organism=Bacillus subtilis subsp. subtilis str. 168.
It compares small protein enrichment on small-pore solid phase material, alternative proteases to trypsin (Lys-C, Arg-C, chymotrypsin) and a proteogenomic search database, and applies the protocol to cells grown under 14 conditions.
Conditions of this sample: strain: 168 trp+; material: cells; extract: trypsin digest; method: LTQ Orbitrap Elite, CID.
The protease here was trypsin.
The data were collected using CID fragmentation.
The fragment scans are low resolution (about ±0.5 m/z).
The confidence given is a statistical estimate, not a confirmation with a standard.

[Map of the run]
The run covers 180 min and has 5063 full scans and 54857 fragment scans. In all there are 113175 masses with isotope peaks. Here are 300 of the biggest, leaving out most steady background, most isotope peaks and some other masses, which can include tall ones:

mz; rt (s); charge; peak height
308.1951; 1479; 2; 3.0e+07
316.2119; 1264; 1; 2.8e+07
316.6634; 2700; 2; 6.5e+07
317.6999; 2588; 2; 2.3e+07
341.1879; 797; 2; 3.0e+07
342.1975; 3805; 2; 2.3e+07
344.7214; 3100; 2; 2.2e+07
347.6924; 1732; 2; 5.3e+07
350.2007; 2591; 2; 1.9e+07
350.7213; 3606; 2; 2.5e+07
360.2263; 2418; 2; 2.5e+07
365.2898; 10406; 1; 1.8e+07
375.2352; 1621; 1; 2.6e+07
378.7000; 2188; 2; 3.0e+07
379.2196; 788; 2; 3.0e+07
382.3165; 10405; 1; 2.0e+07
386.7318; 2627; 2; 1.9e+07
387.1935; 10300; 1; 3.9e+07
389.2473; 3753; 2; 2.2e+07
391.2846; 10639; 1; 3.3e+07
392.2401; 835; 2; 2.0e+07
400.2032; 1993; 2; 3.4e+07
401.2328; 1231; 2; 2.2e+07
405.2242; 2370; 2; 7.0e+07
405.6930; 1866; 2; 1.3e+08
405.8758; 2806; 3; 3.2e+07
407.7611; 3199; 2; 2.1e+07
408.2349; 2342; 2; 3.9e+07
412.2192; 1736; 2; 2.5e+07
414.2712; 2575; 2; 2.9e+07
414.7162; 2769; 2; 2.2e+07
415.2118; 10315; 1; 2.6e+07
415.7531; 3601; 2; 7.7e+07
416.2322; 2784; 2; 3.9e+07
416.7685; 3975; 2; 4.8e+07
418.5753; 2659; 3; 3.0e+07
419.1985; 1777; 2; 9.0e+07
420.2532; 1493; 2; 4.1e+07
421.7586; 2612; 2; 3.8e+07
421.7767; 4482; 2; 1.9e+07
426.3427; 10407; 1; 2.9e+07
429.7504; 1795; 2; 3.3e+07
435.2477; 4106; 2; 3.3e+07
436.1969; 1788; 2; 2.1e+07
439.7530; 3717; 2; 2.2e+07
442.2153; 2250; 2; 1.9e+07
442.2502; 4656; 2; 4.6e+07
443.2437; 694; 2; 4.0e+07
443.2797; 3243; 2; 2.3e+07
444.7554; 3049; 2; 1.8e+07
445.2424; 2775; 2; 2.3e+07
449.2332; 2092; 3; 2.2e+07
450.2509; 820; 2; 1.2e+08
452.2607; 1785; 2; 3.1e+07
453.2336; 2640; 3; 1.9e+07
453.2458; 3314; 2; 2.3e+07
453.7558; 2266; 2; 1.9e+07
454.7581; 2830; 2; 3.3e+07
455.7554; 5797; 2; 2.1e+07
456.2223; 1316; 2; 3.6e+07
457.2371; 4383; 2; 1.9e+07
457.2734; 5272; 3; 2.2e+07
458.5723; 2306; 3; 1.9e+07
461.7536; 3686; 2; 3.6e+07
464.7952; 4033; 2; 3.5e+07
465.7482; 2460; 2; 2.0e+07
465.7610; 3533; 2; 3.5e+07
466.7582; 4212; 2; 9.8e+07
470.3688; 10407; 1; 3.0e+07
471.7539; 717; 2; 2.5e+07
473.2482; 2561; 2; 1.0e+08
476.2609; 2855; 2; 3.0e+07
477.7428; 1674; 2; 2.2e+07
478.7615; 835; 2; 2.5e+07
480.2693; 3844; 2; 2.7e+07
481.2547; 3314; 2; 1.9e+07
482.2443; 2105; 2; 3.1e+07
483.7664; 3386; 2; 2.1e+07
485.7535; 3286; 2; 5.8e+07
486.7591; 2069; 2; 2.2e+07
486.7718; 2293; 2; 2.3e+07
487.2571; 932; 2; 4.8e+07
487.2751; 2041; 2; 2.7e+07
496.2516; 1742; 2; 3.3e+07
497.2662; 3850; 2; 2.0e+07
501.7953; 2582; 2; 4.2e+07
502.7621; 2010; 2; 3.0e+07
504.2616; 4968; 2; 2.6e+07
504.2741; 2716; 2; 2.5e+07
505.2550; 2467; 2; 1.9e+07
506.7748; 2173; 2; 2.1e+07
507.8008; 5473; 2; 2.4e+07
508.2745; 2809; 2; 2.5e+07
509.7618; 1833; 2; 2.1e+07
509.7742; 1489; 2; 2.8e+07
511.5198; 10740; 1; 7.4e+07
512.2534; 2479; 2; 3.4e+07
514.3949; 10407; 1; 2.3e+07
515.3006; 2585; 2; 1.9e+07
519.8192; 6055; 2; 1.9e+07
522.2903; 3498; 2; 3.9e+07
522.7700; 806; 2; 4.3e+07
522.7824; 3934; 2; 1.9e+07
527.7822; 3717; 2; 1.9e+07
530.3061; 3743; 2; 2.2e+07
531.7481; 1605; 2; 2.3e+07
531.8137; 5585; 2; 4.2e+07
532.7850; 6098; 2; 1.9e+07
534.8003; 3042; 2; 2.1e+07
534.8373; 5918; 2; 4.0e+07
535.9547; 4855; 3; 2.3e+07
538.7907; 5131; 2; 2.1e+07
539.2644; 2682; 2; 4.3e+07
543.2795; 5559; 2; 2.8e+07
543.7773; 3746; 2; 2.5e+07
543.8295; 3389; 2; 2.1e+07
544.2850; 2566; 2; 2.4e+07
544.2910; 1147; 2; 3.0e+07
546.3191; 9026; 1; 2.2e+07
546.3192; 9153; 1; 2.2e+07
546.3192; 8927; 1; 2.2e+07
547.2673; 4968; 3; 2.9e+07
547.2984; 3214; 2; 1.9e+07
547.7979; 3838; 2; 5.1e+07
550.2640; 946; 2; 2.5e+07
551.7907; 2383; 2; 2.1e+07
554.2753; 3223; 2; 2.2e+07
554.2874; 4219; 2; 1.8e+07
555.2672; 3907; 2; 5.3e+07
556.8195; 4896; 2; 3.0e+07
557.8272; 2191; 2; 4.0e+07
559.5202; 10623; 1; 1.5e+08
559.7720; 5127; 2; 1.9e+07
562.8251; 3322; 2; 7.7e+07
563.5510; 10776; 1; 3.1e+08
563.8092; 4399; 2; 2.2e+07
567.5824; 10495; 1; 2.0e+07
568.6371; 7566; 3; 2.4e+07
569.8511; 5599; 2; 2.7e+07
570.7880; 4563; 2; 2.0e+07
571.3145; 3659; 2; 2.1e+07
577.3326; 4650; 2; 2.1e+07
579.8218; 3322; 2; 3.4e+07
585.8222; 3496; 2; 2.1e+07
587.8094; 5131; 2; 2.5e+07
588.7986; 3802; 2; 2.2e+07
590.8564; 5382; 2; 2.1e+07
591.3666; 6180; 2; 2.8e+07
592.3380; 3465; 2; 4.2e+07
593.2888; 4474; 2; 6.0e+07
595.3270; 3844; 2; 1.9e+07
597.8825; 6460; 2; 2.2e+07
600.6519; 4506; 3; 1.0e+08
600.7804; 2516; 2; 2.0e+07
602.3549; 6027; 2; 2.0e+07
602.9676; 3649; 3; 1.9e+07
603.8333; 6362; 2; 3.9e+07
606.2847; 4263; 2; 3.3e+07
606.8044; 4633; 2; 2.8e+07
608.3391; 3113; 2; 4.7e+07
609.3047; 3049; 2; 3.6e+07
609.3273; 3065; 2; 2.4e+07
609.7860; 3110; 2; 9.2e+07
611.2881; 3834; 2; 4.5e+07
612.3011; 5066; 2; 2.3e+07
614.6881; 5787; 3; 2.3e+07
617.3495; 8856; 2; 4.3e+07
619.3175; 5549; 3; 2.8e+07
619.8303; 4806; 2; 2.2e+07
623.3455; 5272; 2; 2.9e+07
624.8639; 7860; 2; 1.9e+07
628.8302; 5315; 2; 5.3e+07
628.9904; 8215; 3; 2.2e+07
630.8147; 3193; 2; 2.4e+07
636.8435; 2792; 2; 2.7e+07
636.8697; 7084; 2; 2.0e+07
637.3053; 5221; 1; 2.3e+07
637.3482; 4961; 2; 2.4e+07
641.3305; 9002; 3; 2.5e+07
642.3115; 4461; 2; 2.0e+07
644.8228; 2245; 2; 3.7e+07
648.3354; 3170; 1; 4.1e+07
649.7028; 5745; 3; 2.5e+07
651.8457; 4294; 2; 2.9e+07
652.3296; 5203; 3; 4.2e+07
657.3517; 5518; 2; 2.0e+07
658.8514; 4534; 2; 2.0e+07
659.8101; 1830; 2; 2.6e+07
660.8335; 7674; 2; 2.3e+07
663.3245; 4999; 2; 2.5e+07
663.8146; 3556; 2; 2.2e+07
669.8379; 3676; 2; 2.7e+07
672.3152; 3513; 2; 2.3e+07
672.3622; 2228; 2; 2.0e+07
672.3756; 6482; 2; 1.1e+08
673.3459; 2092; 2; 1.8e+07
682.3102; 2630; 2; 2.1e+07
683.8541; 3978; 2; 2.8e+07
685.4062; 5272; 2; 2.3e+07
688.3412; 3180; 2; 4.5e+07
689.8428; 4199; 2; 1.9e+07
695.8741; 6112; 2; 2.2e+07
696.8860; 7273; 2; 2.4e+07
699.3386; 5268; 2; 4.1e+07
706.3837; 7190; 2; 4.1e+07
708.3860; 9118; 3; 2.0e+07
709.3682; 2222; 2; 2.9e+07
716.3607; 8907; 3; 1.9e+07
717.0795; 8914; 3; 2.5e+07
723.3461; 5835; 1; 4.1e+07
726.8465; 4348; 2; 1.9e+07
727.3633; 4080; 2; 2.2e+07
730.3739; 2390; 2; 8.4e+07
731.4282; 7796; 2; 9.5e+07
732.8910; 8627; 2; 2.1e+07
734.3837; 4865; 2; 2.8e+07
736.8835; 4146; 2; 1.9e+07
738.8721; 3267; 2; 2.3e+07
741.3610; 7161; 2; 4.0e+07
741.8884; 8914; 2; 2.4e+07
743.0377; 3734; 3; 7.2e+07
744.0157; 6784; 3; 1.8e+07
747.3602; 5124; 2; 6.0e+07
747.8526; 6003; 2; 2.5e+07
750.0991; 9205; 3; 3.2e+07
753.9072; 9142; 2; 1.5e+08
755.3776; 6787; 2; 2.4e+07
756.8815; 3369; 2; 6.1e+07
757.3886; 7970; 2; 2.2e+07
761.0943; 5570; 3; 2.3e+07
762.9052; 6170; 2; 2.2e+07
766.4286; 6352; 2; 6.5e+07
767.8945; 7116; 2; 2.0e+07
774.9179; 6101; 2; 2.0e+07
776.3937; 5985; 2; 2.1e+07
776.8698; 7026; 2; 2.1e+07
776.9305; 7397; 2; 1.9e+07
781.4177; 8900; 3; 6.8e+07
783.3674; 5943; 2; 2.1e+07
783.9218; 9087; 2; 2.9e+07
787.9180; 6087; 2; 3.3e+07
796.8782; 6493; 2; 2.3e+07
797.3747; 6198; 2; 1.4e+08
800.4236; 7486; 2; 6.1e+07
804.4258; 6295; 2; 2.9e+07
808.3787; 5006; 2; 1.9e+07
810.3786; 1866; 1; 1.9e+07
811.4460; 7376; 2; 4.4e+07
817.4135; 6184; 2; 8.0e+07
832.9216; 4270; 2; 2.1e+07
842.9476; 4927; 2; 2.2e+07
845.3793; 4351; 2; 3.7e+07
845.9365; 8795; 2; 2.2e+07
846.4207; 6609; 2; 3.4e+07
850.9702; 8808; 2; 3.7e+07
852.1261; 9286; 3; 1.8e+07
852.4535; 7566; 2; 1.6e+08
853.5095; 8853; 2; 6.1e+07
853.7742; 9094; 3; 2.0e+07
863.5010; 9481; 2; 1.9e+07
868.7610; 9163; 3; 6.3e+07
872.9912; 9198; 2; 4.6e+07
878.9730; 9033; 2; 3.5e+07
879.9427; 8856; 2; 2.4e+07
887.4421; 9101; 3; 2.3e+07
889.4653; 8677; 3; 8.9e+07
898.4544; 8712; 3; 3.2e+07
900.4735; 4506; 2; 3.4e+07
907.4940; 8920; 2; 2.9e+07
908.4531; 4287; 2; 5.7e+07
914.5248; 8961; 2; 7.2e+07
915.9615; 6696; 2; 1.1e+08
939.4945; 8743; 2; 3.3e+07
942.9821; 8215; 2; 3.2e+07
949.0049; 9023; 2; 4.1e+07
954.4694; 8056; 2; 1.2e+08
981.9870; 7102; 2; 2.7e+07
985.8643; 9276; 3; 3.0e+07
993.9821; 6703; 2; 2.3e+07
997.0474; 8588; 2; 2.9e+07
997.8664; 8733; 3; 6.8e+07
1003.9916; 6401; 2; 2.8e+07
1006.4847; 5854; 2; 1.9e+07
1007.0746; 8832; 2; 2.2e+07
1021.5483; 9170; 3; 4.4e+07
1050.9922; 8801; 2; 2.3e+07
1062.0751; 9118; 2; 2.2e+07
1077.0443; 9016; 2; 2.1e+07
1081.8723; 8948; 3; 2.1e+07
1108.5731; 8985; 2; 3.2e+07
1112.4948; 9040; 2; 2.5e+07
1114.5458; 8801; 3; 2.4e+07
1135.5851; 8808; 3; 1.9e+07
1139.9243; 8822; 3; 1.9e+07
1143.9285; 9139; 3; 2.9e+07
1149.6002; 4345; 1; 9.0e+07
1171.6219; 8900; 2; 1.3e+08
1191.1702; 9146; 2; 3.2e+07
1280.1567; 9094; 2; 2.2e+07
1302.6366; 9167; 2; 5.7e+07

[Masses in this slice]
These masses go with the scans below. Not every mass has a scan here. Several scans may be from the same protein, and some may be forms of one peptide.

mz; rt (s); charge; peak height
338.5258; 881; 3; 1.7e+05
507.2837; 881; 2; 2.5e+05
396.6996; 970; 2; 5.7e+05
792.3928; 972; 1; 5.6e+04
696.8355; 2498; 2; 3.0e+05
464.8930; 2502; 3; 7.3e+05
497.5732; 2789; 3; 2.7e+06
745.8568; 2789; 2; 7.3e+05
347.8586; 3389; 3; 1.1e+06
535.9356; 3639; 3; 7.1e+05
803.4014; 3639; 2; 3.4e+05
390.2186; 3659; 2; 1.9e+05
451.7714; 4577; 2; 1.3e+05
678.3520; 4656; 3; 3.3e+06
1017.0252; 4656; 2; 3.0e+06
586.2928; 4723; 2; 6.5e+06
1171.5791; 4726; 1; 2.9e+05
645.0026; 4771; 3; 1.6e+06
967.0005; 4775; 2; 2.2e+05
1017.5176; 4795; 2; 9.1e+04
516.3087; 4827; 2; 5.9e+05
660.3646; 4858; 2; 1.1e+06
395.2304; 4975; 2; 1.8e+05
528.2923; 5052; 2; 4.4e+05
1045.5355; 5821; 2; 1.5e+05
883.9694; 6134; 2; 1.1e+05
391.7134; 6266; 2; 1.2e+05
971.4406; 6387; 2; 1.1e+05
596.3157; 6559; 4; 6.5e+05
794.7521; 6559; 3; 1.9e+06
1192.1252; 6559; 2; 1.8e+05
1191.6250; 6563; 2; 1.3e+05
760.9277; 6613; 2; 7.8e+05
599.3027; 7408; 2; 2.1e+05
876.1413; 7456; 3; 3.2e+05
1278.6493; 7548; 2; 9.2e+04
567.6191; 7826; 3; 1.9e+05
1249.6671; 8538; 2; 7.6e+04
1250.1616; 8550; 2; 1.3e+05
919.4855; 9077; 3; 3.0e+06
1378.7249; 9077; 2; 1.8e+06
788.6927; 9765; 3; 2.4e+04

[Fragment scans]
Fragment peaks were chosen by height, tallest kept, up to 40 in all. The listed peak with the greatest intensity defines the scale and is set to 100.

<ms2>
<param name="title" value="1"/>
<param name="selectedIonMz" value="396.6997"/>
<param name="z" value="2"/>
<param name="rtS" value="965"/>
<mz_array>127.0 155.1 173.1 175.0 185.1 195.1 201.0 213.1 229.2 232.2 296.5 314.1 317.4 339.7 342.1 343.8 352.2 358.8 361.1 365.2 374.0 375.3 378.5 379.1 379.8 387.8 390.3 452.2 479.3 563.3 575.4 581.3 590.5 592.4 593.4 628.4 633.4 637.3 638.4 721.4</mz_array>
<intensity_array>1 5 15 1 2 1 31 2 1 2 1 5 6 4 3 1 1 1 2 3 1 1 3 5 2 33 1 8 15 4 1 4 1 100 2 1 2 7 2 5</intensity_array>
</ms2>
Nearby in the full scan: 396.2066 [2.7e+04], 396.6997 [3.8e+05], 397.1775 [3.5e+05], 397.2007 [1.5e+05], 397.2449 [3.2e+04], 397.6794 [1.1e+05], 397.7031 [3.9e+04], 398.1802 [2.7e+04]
Ions assigned:
592.4,y5
387.8,precursor-H2O++
201.0,b2
479.3,y4
173.1,a2
721.4,y6
314.1,b3
365.2,y3
593.4,y5 iso1
ID: AELNSMK 98%

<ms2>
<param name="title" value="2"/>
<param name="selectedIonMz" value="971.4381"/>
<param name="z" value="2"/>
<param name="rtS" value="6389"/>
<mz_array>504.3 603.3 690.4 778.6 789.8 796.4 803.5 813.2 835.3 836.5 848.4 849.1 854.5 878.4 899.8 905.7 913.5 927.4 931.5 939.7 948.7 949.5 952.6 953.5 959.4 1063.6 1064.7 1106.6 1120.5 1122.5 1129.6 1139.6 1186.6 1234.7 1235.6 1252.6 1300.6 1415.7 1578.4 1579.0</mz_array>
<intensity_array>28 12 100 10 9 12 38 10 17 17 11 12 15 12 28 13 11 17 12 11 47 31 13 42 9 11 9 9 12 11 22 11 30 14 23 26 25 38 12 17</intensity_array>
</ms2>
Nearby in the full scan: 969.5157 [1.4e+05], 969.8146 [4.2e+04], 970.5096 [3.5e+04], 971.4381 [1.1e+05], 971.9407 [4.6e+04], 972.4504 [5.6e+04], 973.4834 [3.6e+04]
Ions assigned:
690.4,y6
803.5,y7
1415.7,y12
1186.6,y10
504.3,y4
1252.6,b10
1300.6,y11
1235.6,b10-NH3
1129.6,y9
854.5,y14++
796.4,b7-NH3
603.3,y5
813.2,b7
789.8,y13++
959.4,b8-NH3
ID: SFEYDNGYYISVDEIK 99%

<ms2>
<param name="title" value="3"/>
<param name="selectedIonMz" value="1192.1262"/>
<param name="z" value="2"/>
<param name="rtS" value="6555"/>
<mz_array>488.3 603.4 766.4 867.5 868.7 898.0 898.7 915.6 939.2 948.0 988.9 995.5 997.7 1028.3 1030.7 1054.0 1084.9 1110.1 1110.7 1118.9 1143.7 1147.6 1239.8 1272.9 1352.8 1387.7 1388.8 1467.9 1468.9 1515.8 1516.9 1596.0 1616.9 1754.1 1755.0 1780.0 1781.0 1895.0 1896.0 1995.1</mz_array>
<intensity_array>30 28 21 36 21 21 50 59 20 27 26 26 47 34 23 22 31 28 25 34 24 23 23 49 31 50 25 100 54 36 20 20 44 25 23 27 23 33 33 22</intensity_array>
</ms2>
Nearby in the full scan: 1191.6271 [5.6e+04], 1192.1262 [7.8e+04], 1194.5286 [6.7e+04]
Ions assigned:
1467.9,b13
915.6,y8
1468.9,b13 iso1
1387.7,y12
1272.9,y11
997.7,b18++
1616.9,y14
867.5,b8
1515.8,y13
1118.9,b20++
1028.3,y18++
1896.0,b17 iso1
1895.0,b17
1352.8,b12
1084.9,y19++
488.3,y4
603.4,y5
948.0,b17++
1780.0,b16
995.5,b9
1754.1,y15
1110.7,b10
1388.8,y12 iso1
1143.7,y10
1030.7,y9
1239.8,b11
1755.0,y15 iso1
1781.0,b16 iso1
766.4,b7
1596.0,b14
1516.9,y13 iso1
ID: TIITAEHTKDELDQALDVIEK at M+1 99%

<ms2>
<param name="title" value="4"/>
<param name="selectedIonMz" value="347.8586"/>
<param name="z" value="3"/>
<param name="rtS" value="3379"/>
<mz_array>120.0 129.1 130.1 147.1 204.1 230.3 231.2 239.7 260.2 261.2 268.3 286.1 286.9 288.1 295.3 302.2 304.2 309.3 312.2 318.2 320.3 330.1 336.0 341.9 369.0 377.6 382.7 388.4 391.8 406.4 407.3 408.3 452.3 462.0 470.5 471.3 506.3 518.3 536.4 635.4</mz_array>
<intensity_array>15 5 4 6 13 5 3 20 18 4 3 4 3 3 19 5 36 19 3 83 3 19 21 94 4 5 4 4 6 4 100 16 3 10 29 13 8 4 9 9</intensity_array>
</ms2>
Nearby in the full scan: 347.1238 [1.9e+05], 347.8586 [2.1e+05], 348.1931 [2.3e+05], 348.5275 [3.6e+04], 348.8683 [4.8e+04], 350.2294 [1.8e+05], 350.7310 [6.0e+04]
Ions assigned:
407.3,y3
341.9,precursor-H2O+++
318.2,b5++
309.3,b5-H2O++
260.2,y2
408.3,y3 iso1
120.0,Imm-F
204.1,y3++
635.4,b5
536.4,y4
506.3,b4
147.1,y1
391.8,b6++
230.3,b2
382.7,b6-H2O++
518.3,y4-H2O
ID: TKEFEFLK 99%

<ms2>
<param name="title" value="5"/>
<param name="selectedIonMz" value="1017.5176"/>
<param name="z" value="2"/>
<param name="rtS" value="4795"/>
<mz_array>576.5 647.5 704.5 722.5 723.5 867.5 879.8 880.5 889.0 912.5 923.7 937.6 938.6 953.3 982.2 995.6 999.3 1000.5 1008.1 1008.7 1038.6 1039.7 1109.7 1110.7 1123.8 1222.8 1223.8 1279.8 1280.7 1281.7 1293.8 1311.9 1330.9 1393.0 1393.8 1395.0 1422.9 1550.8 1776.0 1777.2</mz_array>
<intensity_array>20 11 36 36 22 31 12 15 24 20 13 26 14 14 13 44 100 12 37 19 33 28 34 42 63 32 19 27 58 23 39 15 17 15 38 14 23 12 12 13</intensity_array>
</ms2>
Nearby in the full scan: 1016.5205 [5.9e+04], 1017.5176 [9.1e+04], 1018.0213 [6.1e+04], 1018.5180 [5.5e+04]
Ions assigned:
1123.8,y11
995.6,y10
1293.8,y13
1008.1,precursor-H2O++
704.5,y8
1222.8,y12
867.5,y9
1422.9,y14
576.5,y6
1223.8,y12 iso1
1330.9,b12
1550.8,y15
647.5,y7
ID: LIN[+0.9840]AAQEAVQQYGAGTGSVR 85%

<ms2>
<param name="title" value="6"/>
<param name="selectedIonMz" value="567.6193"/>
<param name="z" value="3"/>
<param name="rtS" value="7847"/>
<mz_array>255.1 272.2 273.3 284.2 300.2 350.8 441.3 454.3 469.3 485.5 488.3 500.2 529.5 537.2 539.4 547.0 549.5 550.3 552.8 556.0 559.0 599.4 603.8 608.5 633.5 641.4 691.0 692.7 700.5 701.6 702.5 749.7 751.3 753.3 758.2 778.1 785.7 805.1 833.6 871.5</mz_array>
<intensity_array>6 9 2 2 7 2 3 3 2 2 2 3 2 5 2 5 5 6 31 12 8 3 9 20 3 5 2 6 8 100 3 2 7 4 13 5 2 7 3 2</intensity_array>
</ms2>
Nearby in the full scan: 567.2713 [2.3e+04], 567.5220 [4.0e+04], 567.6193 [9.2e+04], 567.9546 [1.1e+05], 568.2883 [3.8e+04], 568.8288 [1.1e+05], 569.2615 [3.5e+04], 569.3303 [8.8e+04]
Ions assigned:
701.6,y11++
608.5,y10++
758.2,y12++
556.0,y9-H2O++
272.2,a2 or y7+++
700.5,y6
778.1,b12++
599.4,y5
350.8,y6++
284.2,y2
ID: WLWSEWITTVDHK 99%

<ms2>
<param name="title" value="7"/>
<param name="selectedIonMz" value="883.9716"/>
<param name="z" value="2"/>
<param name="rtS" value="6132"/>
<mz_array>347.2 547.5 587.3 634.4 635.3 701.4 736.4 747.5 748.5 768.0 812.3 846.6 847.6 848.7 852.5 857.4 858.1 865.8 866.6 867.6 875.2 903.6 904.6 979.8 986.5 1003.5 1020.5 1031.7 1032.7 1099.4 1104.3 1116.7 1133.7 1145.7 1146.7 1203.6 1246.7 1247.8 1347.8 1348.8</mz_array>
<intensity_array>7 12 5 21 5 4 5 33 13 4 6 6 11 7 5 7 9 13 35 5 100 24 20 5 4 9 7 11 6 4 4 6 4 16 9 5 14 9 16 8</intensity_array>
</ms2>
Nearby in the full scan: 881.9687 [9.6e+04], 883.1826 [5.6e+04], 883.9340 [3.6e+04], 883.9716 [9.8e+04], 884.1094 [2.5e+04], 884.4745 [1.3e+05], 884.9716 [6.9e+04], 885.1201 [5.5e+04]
Ions assigned:
875.2,precursor-H2O++
747.5,y7
903.6,y9
634.4,y6
1347.8,y13
1145.7,y11
1246.7,y12
748.5,y7 iso1
547.5,y5
1031.7,y10
1003.5,b10-NH3
1146.7,y11 iso1
1247.8,y12 iso1
1348.8,y13 iso1
1020.5,b10
347.2,y3
846.6,y8
1032.7,y10 iso1
1116.7,b11-NH3
736.4,b7
1203.6,b12-NH3
635.3,y6 iso1
1133.7,b11
ID: QSGFTTNQGVLSSILSK 99%

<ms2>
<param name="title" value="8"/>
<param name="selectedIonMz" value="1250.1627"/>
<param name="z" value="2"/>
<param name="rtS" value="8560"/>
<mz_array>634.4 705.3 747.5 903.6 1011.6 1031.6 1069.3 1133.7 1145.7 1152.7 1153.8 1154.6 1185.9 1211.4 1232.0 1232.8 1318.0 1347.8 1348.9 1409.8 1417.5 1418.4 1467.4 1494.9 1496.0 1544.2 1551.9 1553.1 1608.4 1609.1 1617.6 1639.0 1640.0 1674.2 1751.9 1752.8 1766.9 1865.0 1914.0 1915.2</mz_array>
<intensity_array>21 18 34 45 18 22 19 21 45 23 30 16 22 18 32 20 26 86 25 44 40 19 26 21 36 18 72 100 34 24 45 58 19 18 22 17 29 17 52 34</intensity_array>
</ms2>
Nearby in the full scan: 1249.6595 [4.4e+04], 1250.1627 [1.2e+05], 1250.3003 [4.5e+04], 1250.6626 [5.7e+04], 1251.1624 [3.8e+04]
Ions assigned:
1347.8,y13
1551.9,y15
1639.0,y16
1914.0,y18
903.6,y9
1145.7,y11
1915.2,y18 iso1
747.5,y7
1766.9,y17
1348.9,y13 iso1
1031.6,y10
1751.9,b17
634.4,y6
1494.9,y14
1133.7,b11-H2O
1640.0,y16 iso1
1865.0,b18
1752.8,b17 iso1
ID: TEAALVFQSGFTTNQGVLSSILSK at M+1 90%

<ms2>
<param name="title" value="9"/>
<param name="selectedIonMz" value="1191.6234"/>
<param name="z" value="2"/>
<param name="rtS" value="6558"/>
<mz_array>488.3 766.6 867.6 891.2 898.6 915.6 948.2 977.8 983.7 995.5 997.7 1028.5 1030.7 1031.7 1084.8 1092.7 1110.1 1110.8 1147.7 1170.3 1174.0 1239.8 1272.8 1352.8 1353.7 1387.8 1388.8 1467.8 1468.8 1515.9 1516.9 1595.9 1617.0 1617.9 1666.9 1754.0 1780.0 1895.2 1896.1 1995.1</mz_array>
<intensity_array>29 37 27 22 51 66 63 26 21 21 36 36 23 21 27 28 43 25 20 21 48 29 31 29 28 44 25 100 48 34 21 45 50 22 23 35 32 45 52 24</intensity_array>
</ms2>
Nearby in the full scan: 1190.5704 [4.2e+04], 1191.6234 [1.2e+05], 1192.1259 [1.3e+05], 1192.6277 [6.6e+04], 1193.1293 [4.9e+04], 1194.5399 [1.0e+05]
Ions assigned:
1467.8,b13
915.6,y8
948.2,b17++
1896.1,b17 iso1
898.6,y8-NH3
1617.0,y14
1468.8,b13 iso1
1595.9,b14
1895.2,b17
1387.8,y12
766.6,b7
1028.5,y18++
997.7,b18++
1754.0,y15
1515.9,y13
1780.0,b16
1272.8,y11
1239.8,b11
1352.8,b12
488.3,y4
1353.7,b12 iso1
1092.7,b10-H2O
1084.8,y19++
867.6,b8
977.8,y17++
1388.8,y12 iso1
1110.8,b10
1666.9,b15
1030.7,y9
1617.9,y14 iso1
995.5,b9
1516.9,y13 iso1
ID: TIITAEHTKDELDQALDVIEK 99%

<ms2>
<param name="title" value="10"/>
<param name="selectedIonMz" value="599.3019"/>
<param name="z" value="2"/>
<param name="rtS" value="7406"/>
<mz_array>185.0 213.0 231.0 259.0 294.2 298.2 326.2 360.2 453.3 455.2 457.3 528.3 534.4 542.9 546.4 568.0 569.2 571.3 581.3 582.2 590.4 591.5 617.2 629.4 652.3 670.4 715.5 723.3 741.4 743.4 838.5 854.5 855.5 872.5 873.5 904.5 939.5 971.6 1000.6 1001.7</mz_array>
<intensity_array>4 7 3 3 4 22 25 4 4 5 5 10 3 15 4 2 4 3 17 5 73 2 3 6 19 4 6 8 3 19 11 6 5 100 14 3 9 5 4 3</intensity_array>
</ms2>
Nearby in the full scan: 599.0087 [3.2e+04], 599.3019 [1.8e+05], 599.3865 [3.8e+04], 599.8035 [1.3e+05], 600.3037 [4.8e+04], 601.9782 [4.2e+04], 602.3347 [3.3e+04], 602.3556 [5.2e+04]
Ions assigned:
872.5,y7
590.4,precursor-H2O++
326.2,b2
298.2,a2
743.4,y6
652.3,b5-H2O
873.5,y7 iso1
528.3,y4
723.3,b6-H2O
629.4,y5
854.5,y7-H2O
455.2,b3
457.3,y3
294.2,y2
569.2,b4
670.4,b5
904.5,b7
741.4,b6
ID: [+26.0157]-LWENTAYFK 50%

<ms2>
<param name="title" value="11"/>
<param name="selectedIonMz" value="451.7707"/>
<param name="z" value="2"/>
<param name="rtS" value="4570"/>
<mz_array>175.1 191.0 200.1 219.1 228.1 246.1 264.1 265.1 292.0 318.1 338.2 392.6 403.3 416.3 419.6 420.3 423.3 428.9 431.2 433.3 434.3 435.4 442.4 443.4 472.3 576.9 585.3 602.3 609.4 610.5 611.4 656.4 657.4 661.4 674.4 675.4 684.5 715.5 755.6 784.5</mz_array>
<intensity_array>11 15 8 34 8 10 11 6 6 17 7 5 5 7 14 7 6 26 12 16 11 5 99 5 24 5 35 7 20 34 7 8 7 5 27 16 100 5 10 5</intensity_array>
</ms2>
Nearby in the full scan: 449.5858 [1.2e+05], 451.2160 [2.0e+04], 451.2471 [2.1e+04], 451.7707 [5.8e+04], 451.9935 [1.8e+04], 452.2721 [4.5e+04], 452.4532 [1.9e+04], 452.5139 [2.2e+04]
Ions assigned:
684.5,y6
442.4,precursor-H2O++
585.3,y5
219.1,b2
472.3,y4
318.1,b3
191.0,a2
431.2,b4
246.1,y2
755.6,y7
403.3,a4
ID: FAVLPEVK 99%

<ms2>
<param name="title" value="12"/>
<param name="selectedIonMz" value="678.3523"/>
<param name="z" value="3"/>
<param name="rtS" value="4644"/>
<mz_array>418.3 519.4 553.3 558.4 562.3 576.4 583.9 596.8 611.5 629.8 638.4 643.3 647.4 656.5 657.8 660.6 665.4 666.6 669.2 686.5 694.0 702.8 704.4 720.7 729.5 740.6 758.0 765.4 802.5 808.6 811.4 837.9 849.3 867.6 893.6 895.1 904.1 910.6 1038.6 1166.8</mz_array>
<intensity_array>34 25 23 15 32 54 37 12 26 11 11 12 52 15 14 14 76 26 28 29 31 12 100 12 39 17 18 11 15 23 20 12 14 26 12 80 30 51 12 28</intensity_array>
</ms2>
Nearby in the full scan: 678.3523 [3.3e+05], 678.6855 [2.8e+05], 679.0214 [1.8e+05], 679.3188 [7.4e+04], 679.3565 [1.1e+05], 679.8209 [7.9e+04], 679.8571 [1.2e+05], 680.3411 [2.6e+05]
Against scan 5, the neutral mass is about 0.99 Da lighter. The peaks in common include scan 5's y6, y7, y8 and y9.
Ions assigned:
704.4,y8
665.4,b12++
576.4,y6
647.4,y7
910.6,b9
729.5,b14++
583.9,b11++
418.3,y4
562.3,y11++
694.0,b13++
904.1,y18++
686.5,y8-H2O
1166.8,b11
867.6,y9
611.5,b6
519.4,y5
808.6,b16++
811.4,b8 or y16++
758.0,b15++
740.6,b7
558.4,y6-H2O
802.5,y16-H2O++
656.5,b12-H2O++
893.6,b9-NH3
720.7,b14-H2O++
1038.6,b10
638.4,y13-H2O++
ID: LINAAQEAVQQYGAGTGSVR 99%

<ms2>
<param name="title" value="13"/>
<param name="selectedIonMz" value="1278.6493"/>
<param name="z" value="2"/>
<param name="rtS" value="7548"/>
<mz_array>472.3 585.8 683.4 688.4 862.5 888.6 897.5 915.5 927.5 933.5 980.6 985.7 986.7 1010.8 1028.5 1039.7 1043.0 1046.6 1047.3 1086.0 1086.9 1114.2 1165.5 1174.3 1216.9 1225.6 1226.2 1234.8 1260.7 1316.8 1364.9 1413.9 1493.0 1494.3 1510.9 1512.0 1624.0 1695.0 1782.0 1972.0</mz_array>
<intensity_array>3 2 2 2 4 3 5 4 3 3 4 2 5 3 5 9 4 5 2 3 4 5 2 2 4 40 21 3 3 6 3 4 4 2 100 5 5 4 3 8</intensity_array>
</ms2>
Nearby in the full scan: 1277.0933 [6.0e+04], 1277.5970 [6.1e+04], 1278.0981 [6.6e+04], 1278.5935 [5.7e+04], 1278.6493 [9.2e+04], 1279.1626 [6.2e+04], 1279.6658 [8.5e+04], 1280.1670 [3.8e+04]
Ions assigned:
1510.9,y13
1972.0,b18
1316.8,y11
1046.6,b10
1114.2,y20++
1624.0,y14
1512.0,y13 iso1
986.7,b18++
1028.5,b10-H2O
1695.0,y15
1493.0,y13-H2O
862.5,b8
1413.9,y12
915.5,b9-H2O
933.5,b9
472.3,y4
1782.0,y16
688.4,b6
985.7,y18++
ID: TLDWATSSAIPPHYNFAVLPEVK 90%

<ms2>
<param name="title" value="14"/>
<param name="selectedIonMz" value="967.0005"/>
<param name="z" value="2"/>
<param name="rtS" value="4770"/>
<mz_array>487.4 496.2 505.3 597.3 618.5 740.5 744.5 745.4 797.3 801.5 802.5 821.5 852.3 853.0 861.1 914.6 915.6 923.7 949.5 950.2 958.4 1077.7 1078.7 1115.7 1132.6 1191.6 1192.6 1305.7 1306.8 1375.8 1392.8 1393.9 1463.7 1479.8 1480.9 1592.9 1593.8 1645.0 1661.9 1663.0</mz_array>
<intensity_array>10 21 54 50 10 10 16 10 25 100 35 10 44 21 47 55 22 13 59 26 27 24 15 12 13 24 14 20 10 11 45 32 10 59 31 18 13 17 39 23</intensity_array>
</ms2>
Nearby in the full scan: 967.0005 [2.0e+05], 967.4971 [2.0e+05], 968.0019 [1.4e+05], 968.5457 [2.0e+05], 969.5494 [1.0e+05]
Ions assigned:
801.5,y7
1479.8,y13
914.6,y8
597.3,y5
861.1,y15++
1392.8,y12
1661.9,b15
802.5,y7 iso1
1393.9,y12 iso1
1480.9,y13 iso1
958.4,precursor-H2O++
797.3,y14++
1077.7,y9
1191.6,y10
1663.0,b15 iso1
915.6,y8 iso1
496.2,y4
1305.7,y11
1592.9,y14
744.5,y6
1078.7,y9 iso1
1192.6,y10 iso1
1593.8,y14 iso1
1132.6,b10
1115.7,b10-NH3
1375.8,y12-NH3
1306.8,y11 iso1
740.5,y13++
745.4,y6 iso1
ID: VIQLSSNNYLGFTSHPR 99%

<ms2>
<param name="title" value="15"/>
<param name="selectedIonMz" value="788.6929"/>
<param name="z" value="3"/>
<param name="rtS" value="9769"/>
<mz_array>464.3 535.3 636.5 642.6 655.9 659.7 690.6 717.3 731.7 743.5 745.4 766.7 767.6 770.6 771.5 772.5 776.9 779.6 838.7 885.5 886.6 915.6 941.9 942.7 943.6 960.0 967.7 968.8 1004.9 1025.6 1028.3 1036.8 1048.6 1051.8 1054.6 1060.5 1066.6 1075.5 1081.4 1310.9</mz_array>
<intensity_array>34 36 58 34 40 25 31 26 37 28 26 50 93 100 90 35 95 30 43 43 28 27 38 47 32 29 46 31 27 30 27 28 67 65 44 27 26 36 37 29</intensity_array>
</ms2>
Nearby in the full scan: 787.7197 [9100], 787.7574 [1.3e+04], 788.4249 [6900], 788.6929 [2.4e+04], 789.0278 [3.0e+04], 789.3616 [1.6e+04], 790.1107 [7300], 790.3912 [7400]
Ions assigned:
767.6,y7
1048.6,b9
636.5,y6
967.7,y9
1054.6,y10
838.7,y8
885.5,b8
655.9,b11++
1081.4,b19++
535.3,y5
464.3,y4
690.6,b12-H2O++
1310.9,b11
886.6,b8 iso1
915.6,b16++
1060.5,y19++
ID: DEAIDEIVYYVSEAMTAMEGK 99%

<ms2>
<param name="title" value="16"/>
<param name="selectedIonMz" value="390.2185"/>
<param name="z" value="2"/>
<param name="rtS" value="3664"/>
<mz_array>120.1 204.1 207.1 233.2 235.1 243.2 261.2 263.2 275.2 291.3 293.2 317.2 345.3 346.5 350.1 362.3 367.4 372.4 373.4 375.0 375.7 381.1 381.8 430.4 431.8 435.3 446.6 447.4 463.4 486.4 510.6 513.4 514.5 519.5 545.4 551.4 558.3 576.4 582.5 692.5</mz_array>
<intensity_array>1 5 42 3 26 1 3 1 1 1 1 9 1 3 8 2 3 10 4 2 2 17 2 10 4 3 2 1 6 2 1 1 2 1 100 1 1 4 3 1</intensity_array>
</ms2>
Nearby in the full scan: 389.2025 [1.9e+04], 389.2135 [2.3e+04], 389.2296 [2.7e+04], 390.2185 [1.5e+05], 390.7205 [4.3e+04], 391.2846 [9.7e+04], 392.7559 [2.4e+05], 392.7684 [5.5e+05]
Ions assigned:
545.4,y5
207.1,a2
235.1,b2
381.1,precursor-H2O++
317.2,y3
463.4,b4
204.1,y2
576.4,b5
435.3,a4
ID: YALDLGK 90%

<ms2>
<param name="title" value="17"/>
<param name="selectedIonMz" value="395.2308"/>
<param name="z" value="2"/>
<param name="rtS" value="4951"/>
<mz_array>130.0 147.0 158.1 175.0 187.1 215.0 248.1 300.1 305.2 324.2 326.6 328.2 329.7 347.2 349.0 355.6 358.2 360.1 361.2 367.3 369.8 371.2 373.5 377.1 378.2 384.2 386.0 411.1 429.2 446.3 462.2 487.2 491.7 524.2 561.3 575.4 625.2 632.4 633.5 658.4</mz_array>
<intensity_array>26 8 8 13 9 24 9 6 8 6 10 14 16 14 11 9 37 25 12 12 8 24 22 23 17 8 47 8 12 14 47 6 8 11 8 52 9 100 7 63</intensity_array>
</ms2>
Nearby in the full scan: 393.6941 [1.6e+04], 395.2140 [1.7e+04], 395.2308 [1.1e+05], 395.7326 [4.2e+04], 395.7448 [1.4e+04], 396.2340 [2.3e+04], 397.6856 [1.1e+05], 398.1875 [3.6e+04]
Ions assigned:
632.4,y6
575.4,y5
386.0,precursor-H2O++
462.2,y4
130.0,a1 or y1-NH3
215.0,b2
328.2,b3
429.2,b4
361.2,y3
524.2,b5-H2O
248.1,y2
625.2,b6-H2O
187.1,a2
158.1,b1
411.1,b4-H2O
147.0,y1
633.5,y6 iso1
300.1,a3
ID: [+26.0157]-MGLTLTK 70%

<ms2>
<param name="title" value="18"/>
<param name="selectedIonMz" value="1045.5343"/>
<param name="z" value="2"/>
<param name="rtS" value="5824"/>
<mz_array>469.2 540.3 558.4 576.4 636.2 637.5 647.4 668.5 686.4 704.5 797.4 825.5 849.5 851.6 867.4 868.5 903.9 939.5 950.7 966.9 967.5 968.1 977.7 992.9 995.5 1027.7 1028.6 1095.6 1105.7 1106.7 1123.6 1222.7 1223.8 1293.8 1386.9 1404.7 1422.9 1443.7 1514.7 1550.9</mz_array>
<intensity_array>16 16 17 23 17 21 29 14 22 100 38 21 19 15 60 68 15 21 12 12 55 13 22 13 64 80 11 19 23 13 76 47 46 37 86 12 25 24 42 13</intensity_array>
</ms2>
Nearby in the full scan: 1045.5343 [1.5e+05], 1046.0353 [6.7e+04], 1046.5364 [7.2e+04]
Relative to scan 12, the neutral mass is about 57.02 Da heavier. Shared peaks include scan 12's y6, y7, y8, y9 and y18++. Moved by the same mass: scan 12's b6 to 668.5, b7 to 797.4, b9 to 967.5, b10 to 1095.6.
Ions assigned:
704.5,y8
1386.9,b12
1123.6,y11
868.5,b8
995.5,y10
867.4,y9
967.5,b9
1222.7,y12
1514.7,b14
797.4,b7
1293.8,y13
647.4,y7
1422.9,y14
1443.7,b13
1105.7,y11-H2O
576.4,y6
686.4,y8-H2O
849.5,y9-H2O
1095.6,b10
558.4,y6-H2O
469.2,b4
540.3,b5
851.6,b8-NH3
903.9,y18++
668.5,b6
1106.7,y11-H2O iso1
1550.9,y15
1404.7,y14-H2O
ID: [+57.0215]-LINAAQEAVQQYGAGTGSVR 75%

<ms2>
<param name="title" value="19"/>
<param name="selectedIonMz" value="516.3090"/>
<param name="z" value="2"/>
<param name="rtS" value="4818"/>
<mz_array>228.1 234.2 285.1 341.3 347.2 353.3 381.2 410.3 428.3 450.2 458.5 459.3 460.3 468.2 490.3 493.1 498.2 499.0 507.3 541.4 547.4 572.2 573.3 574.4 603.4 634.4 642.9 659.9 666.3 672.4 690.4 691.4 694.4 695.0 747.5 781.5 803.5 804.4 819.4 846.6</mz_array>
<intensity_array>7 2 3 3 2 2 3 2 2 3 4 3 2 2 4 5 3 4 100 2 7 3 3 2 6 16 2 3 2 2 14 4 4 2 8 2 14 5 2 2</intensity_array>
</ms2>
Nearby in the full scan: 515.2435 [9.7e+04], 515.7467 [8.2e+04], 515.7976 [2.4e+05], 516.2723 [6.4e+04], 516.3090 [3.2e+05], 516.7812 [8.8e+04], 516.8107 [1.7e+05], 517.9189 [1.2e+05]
Against scan 7, the neutral mass is about 735.33 Da lighter. Recurring here: that scan's y3, y5, y6 and y7. Shifted by that mass: scan 7's b10 to 285.1 (b3 here).
Ions assigned:
507.3,precursor-H2O++
634.4,y6
747.5,y7
547.4,y5
572.2,b6
381.2,b4-NH3
285.1,b3
781.5,b8-NH3
347.2,y3
234.2,y2
ID: QGVLSSILSK 99%

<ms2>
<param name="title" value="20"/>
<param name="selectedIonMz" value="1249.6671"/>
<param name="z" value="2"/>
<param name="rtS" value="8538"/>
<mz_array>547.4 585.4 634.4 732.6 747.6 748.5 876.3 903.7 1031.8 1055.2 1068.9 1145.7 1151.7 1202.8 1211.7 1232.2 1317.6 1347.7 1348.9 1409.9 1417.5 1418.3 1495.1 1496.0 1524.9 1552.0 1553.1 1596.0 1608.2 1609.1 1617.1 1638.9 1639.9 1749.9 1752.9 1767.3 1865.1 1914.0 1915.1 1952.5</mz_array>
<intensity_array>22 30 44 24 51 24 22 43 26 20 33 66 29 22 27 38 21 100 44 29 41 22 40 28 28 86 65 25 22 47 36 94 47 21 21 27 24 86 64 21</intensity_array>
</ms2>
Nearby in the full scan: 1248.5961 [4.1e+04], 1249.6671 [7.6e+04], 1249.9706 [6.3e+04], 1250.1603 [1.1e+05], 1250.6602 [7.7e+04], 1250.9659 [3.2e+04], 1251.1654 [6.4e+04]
Against scan 7, this peptide measures about 731.39 Da heavier. Shared peaks include scan 7's y5, y6, y7, y9, y10, y11 and y13. Shifted by that mass: scan 7's b11 to 1865.1 (b18 here).
Ions assigned:
1347.7,y13
1638.9,y16
1552.0,y15
1914.0,y18
1145.7,y11
1553.1,y15 iso1
1915.1,y18 iso1
747.6,y7
1639.9,y16 iso1
1348.9,y13 iso1
634.4,y6
903.7,y9
1495.1,y14
585.4,b6
1151.7,b11
1496.0,y14 iso1
1767.3,y17
1031.8,y10
1596.0,b15
748.5,y7 iso1
732.6,b7
1865.1,b18
547.4,y5
1749.9,y17-NH3
ID: TEAALVFQSGFTTNQGVLSSILSK 90%

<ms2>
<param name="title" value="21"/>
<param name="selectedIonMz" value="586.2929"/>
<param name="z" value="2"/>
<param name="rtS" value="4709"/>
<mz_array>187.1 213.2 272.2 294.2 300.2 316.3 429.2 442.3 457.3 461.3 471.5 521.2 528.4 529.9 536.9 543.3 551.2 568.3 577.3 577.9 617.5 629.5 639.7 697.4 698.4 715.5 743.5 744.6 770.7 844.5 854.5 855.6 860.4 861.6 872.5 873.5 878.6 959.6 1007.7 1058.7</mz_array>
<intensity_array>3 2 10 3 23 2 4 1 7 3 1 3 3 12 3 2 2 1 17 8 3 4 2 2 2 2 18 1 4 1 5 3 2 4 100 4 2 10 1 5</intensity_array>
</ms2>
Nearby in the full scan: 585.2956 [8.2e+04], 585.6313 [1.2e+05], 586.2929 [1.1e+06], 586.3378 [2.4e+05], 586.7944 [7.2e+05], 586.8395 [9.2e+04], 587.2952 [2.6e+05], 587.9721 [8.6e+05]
Ions assigned:
872.5,y7
300.2,b2
743.5,y6
577.3,precursor-H2O++
529.9,y8++
272.2,a2
457.3,y3
1058.7,y8
854.5,y7-H2O
429.2,b3
873.5,y7 iso1
629.5,y5
861.6,b7-NH3
294.2,y2
528.4,y4
715.5,b6
698.4,b6-NH3
697.4,b6-H2O
543.3,b4
878.6,b7
744.6,y6 iso1
ID: LWENTAYFK 99%

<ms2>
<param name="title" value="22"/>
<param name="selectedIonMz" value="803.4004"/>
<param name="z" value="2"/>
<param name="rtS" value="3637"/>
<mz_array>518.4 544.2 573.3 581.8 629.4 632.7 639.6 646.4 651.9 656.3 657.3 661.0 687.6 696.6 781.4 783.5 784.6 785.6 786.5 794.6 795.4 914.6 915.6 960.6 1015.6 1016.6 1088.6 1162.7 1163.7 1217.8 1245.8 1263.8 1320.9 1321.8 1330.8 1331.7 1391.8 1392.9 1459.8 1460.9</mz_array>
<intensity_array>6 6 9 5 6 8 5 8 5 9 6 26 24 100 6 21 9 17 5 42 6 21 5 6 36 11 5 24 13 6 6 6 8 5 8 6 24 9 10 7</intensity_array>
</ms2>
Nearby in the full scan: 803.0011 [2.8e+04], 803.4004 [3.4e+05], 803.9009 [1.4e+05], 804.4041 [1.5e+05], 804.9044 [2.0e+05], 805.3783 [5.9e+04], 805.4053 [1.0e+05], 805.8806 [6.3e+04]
Ions assigned:
696.6,y12++
794.6,precursor-H2O++
1015.6,y8
661.0,y11++
1162.7,y9
1391.8,y12
687.6,y12-H2O++
783.5,y6
914.6,y7
1163.7,y9 iso1
1016.6,y8 iso1
1459.8,b13
1392.9,y12 iso1
784.6,y6 iso1
1320.9,y11
646.4,y5
1330.8,b12
632.7,y10++
1460.9,b13 iso1
960.6,b9
1263.8,y10
1217.8,b11
518.4,y4
1245.8,y10-H2O
629.4,y5-NH3
1331.7,b12 iso1
1088.6,b10
915.6,y7 iso1
1321.8,y11 iso1
ID: TIAGTFTMHQELEK 99%

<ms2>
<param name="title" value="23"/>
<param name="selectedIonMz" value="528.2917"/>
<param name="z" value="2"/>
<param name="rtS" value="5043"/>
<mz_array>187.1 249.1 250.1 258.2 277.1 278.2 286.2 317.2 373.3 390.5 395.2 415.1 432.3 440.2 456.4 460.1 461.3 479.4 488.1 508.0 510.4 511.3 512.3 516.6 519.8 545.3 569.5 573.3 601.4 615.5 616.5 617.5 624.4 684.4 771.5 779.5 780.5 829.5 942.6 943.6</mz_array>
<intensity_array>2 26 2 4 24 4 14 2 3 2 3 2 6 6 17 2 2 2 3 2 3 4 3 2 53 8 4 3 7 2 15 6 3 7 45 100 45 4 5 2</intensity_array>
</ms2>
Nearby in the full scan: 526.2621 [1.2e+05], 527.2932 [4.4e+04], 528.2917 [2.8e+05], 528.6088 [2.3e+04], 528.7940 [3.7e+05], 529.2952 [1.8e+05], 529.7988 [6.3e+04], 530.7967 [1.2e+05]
Relative to scan 16, this peptide measures about 276.15 Da heavier. The peaks in common include that scan's y3 and y5. Shifted by that mass: that scan's b2 to 511.3 (b4 here).
Ions assigned:
779.5,y7
519.8,precursor-H2O++
780.5,y7 iso1
249.1,a2
277.1,b2
616.5,y6
545.3,y5
617.5,y6 iso1
432.3,y4
440.2,b3
942.6,y8
511.3,b4
624.4,b5
390.5,y7++
187.1,y2-NH3
943.6,y8 iso1
317.2,y3
ID: IYYALDLGK 99%

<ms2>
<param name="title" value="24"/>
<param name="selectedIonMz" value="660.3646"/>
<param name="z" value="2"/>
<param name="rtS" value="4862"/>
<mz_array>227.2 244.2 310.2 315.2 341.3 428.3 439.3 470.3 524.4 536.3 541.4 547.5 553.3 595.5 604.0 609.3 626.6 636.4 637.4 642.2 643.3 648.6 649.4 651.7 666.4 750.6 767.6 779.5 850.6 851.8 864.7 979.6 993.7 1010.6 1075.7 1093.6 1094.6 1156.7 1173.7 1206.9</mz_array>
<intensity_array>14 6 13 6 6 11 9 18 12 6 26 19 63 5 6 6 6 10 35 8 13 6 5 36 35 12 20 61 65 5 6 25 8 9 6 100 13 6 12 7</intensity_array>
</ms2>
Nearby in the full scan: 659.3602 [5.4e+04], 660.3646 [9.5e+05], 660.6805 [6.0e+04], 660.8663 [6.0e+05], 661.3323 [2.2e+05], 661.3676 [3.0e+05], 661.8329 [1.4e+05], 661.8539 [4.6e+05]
Ions assigned:
1093.6,y9
850.6,y7
553.3,y4
779.5,y6
651.7,precursor-H2O++
637.4,b6-NH3
666.4,y5
541.4,b5
979.6,y8
767.6,b7
547.5,y9++
470.3,b4
227.2,b2
310.2,y2
1094.6,y9 iso1
750.6,b7-NH3
1173.7,b10
524.4,b5-NH3
636.4,b6-H2O
439.3,y3
1010.6,b9
993.7,b9-NH3
1206.9,y10
604.0,y10++
1156.7,b10-NH3
536.3,y4-NH3
341.3,b3
1075.7,y9-H2O
851.8,y7 iso1
ID: ILNEAILNEYK 99%

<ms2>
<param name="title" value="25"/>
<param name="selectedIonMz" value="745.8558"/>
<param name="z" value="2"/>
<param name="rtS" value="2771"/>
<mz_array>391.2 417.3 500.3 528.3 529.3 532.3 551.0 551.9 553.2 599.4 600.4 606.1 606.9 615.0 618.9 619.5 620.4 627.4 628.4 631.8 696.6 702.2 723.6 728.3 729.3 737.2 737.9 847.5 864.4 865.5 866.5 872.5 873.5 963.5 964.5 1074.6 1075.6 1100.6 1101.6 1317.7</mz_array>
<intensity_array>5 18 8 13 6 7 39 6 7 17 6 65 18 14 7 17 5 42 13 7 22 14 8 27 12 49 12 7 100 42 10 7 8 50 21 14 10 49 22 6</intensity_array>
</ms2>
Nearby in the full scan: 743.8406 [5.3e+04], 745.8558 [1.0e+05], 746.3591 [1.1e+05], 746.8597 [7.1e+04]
Ions assigned:
864.4,y7
963.5,y8
737.2,precursor-H2O++
1100.6,y9
865.5,y7 iso1
627.4,b5
551.0,y9++
696.6,y11++
1101.6,y9 iso1
964.5,y8 iso1
417.3,y3
599.4,a5
619.5,y5
615.0,y10++
1074.6,b9
528.3,b4
628.4,b5 iso1
1075.6,b9 iso1
500.3,a4
872.5,b7
532.3,y4
847.5,y7-NH3
529.3,b4 iso1
391.2,b3
620.4,y5 iso1
ID: VYQHVNMSDLER 99%

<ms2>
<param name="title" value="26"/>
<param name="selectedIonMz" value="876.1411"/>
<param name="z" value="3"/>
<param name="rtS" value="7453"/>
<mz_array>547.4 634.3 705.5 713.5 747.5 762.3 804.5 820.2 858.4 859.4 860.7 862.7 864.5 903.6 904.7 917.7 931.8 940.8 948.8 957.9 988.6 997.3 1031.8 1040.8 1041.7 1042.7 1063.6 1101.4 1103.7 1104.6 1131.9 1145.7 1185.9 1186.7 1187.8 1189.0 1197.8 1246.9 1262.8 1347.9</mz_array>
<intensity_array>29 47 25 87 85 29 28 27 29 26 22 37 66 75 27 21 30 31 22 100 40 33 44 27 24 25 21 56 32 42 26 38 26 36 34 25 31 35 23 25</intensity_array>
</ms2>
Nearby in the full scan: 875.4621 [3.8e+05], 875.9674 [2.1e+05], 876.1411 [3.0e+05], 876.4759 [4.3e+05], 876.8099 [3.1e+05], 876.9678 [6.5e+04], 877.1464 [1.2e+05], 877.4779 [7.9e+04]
Relative to scan 20, this peptide measures about 128.08 Da heavier. The peaks in common include that scan's y5, y6, y7, y9, y10, y11 and y13. Moved by the same mass: scan 20's b6 to 713.5 (b7 here), b7 to 860.7 (b8 here).
Ions assigned:
957.9,y18++
713.5,b7
747.5,y7
903.6,y9
634.3,y6
1031.8,y10
988.6,b9
1145.7,y11
862.7,b16++
1246.9,y12
997.3,b19++
940.8,b18++
547.4,y5
1040.8,b20++
820.2,y16++
904.7,y9 iso1
1131.9,b22-H2O++
1347.9,y13
860.7,b8
1063.6,y20++
ID: KTEAALVFQSGFTTNQGVLSSILSK 99%

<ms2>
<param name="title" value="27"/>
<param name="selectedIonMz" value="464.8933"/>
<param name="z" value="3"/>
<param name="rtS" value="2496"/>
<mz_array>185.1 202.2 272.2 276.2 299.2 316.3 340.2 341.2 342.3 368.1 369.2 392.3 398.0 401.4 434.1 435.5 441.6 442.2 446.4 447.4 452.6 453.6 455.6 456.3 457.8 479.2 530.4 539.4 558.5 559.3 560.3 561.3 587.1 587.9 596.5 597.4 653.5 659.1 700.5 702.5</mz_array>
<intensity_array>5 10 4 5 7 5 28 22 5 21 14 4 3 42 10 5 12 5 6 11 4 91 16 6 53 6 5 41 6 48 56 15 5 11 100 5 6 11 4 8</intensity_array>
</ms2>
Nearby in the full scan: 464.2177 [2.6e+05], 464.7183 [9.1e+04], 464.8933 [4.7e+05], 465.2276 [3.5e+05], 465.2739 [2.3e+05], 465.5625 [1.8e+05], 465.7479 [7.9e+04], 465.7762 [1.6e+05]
Ions assigned:
596.5,y10++
457.8,y8++
401.4,y7++
539.4,y9++
202.2,b2
653.5,y11++
185.1,b2-NH3
272.2,y2
ID: SNNYLGFTSHPR 99%

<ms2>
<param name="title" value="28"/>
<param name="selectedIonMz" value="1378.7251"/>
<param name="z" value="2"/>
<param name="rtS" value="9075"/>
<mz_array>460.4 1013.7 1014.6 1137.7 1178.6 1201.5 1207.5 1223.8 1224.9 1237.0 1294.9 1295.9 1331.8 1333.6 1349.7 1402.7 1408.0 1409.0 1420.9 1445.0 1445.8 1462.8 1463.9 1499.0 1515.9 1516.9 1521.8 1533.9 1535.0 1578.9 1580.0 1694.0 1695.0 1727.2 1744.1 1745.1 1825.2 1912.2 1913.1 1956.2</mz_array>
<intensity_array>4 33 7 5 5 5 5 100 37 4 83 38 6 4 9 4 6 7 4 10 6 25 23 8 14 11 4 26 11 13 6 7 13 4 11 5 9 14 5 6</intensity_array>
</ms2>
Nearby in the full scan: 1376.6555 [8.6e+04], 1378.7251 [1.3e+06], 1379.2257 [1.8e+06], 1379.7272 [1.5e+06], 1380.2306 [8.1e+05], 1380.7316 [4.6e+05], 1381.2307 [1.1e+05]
Ions assigned:
1223.8,y11
1294.9,y12
1295.9,y12 iso1
1224.9,y11 iso1
1013.7,y9
1533.9,b15
1462.8,b14
1463.9,b14 iso1
1515.9,b15-H2O
1912.2,y18
1578.9,y15
1744.1,b17
1535.0,b15 iso1
1445.0,b14-H2O
1349.7,b13
1825.2,y17
1014.6,y9 iso1
1694.0,y16
1956.2,b19
1580.0,y15 iso1
1408.0,y13
1331.8,b13-H2O
1745.1,b17 iso1
1913.1,y18 iso1
1178.6,b11
1727.2,b17-NH3
460.4,y4
1521.8,y14
ID: LIVTDGVFSMDGNIAPLPDIVELAEK 90%

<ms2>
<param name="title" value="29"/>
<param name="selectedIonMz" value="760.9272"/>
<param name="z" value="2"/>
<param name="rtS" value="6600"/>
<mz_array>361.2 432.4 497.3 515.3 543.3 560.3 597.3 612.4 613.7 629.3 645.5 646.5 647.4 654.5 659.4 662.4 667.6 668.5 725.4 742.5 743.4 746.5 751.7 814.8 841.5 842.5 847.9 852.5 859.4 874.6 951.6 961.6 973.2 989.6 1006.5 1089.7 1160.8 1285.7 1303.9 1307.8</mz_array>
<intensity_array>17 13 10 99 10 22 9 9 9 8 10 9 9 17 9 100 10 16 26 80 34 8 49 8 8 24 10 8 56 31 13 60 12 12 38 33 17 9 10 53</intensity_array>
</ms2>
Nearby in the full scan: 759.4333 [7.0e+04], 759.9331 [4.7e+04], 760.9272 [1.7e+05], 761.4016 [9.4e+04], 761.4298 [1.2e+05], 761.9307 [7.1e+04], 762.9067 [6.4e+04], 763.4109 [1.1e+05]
Ions assigned:
662.4,y6
515.3,y5
742.5,b7-H2O
961.6,y9
859.4,b8
1307.8,y12
751.7,precursor-H2O++
1006.5,b9
743.4,b7-H2O iso1
1089.7,y10
874.6,y8
842.5,b8-NH3
560.3,b5
654.5,y12++
1160.8,y11
361.2,b3
432.4,b4
989.6,b9-NH3
543.3,b5-NH3
645.5,y12-H2O++ or y6-NH3
497.3,y5-H2O
1303.9,b12
1285.7,b12-H2O
841.5,b8-H2O
629.3,b6-H2O
ID: [+57.0215]-GVFAQSIVFPTVAK 70%

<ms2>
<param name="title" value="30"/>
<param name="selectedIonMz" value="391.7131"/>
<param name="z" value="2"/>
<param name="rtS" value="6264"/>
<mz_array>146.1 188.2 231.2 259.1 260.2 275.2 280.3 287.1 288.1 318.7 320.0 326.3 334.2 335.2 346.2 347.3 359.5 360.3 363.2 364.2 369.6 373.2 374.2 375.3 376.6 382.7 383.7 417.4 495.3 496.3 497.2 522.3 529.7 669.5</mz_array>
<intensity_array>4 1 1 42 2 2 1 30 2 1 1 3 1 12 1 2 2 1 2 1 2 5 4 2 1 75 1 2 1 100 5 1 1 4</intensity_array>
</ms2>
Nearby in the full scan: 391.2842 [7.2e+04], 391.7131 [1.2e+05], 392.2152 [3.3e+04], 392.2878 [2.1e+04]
Ions assigned: no ion series assigned
ID: unidentified

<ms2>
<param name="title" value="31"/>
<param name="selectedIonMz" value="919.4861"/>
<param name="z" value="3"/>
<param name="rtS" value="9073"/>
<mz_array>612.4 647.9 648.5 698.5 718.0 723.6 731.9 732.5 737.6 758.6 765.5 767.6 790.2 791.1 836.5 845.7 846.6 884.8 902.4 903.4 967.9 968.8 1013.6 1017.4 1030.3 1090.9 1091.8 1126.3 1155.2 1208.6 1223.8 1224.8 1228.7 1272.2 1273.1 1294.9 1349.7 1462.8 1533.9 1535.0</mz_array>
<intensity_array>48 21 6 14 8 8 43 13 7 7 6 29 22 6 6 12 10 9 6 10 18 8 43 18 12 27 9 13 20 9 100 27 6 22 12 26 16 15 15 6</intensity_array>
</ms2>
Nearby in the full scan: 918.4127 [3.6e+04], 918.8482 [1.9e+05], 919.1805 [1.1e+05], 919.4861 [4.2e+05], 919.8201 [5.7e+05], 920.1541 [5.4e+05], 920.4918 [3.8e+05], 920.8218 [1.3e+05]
Same neutral mass as scan 28, in a different charge state and at about the same time. Shared peaks include scan 28's b13, b14, b15, y9, y11 and y12.
Ions assigned:
1223.8,y11
612.4,y11++
731.9,b14++
1013.6,y9
767.6,b15++
1224.8,y11 iso1
1294.9,y12
790.2,y15++
647.9,y12++
1349.7,b13
1533.9,b15
1462.8,b14
698.5,b7
1030.3,y19++
845.7,b8
758.6,b15-H2O++
1535.0,b15 iso1
ID: LIVTDGVFSMDGNIAPLPDIVELAEK 90%

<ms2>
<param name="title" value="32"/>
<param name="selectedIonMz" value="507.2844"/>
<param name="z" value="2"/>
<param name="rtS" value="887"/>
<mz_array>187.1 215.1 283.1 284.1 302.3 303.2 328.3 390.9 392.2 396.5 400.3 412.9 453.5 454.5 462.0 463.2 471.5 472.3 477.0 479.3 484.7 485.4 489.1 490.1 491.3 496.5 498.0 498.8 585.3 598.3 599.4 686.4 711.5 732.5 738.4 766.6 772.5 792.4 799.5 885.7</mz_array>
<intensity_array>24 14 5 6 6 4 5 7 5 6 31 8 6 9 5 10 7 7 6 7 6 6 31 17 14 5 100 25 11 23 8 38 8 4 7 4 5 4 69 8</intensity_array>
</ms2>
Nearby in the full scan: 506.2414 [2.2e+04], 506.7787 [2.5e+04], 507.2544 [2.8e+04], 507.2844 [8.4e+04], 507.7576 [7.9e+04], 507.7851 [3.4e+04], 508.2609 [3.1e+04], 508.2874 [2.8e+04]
Ions assigned:
498.0,precursor-H2O++
799.5,y7
686.4,y6
400.3,y7++
187.1,a2
215.1,b2
585.3,y5
738.4,a7
328.3,b3
766.6,b7
ID: TIITAEHTK 98%

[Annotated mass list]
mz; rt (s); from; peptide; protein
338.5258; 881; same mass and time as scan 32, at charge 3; TIITAEHTK; kbl
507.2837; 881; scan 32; TIITAEHTK; kbl
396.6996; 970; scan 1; AELNSMK; kbl
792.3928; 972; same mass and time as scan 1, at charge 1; AELNSMK; kbl
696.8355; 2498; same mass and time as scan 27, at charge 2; SNNYLGFTSHPR; kbl
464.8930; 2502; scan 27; SNNYLGFTSHPR; kbl
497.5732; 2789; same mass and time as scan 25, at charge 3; VYQHVNMSDLER; kbl
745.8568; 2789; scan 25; VYQHVNMSDLER; kbl
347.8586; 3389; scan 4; TKEFEFLK; kbl
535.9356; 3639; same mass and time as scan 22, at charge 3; TIAGTFTMHQELEK; kbl
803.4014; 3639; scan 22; TIAGTFTMHQELEK; kbl
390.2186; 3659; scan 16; YALDLGK; ytpQ
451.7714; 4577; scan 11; FAVLPEVK; qoxB
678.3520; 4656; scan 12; LINAAQEAVQQYGAGTGSVR; kbl
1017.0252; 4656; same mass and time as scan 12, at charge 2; LINAAQEAVQQYGAGTGSVR; kbl
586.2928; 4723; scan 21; LWENTAYFK; kbl
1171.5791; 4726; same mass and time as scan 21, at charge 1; LWENTAYFK; kbl
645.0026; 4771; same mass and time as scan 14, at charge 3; VIQLSSNNYLGFTSHPR; kbl
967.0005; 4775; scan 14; VIQLSSNNYLGFTSHPR; kbl
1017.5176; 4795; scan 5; LIN[+0.9840]AAQEAVQQYGAGTGSVR; kbl
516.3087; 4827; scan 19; QGVLSSILSK; kbl
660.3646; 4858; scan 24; ILNEAILNEYK; ytpQ
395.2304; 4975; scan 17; [+26.0157]-MGLTLTK (uncertain); kbl, if the peptide is right
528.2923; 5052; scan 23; IYYALDLGK; ytpQ
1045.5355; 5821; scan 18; [+57.0215]-LINAAQEAVQQYGAGTGSVR (uncertain); kbl, if the peptide is right
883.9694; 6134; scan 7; QSGFTTNQGVLSSILSK; kbl
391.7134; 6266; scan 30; unlabelled; -
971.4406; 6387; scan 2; SFEYDNGYYISVDEIK; qoxB
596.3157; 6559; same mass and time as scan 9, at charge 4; TIITAEHTKDELDQALDVIEK; kbl
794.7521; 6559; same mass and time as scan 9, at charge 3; TIITAEHTKDELDQALDVIEK; kbl
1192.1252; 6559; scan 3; TIITAEHTKDELDQALDVIEK at M+1; kbl
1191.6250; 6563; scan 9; TIITAEHTKDELDQALDVIEK; kbl
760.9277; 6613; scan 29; [+57.0215]-GVFAQSIVFPTVAK (uncertain); kbl, if the peptide is right
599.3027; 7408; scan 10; [+26.0157]-LWENTAYFK (uncertain); kbl, if the peptide is right
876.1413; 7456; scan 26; KTEAALVFQSGFTTNQGVLSSILSK; kbl
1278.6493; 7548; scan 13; TLDWATSSAIPPHYNFAVLPEVK; qoxB
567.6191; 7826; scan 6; WLWSEWITTVDHK; qoxB
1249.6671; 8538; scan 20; TEAALVFQSGFTTNQGVLSSILSK; kbl
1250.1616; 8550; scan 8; TEAALVFQSGFTTNQGVLSSILSK at M+1; kbl
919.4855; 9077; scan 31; LIVTDGVFSMDGNIAPLPDIVELAEK; kbl
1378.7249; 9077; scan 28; LIVTDGVFSMDGNIAPLPDIVELAEK; kbl
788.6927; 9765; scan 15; DEAIDEIVYYVSEAMTAMEGK; ytpQ

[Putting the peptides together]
- Scans 1, 3, 4, 5, 7, 8, 9, 12, 14, 19, 20, 21, 22, 25, 26, 27, 28, 31 and 32: 15 peptides of 8-amino-7-oxononanoate synthase 1 (kbl, O31777). These scans cover residues 2-16, 42-92, 99-123, 150-161, 173-198, 297-305 and 364-384 of its 392 residues. Scans 10, 17, 18 and 29 may belong here too.
- Scans 2, 6, 11 and 13: 4 peptides of Quinol oxidase subunit 1 (qoxB, P34956). These scans cover residues 42-54, 534-556 and 626-641 of its 649 residues.
- Scans 15, 16, 23 and 24: 4 peptides of UPF0354 protein YtpQ (ytpQ, O34496). These scans cover residues 59-79, 120-128 and 187-197 of its 269 residues.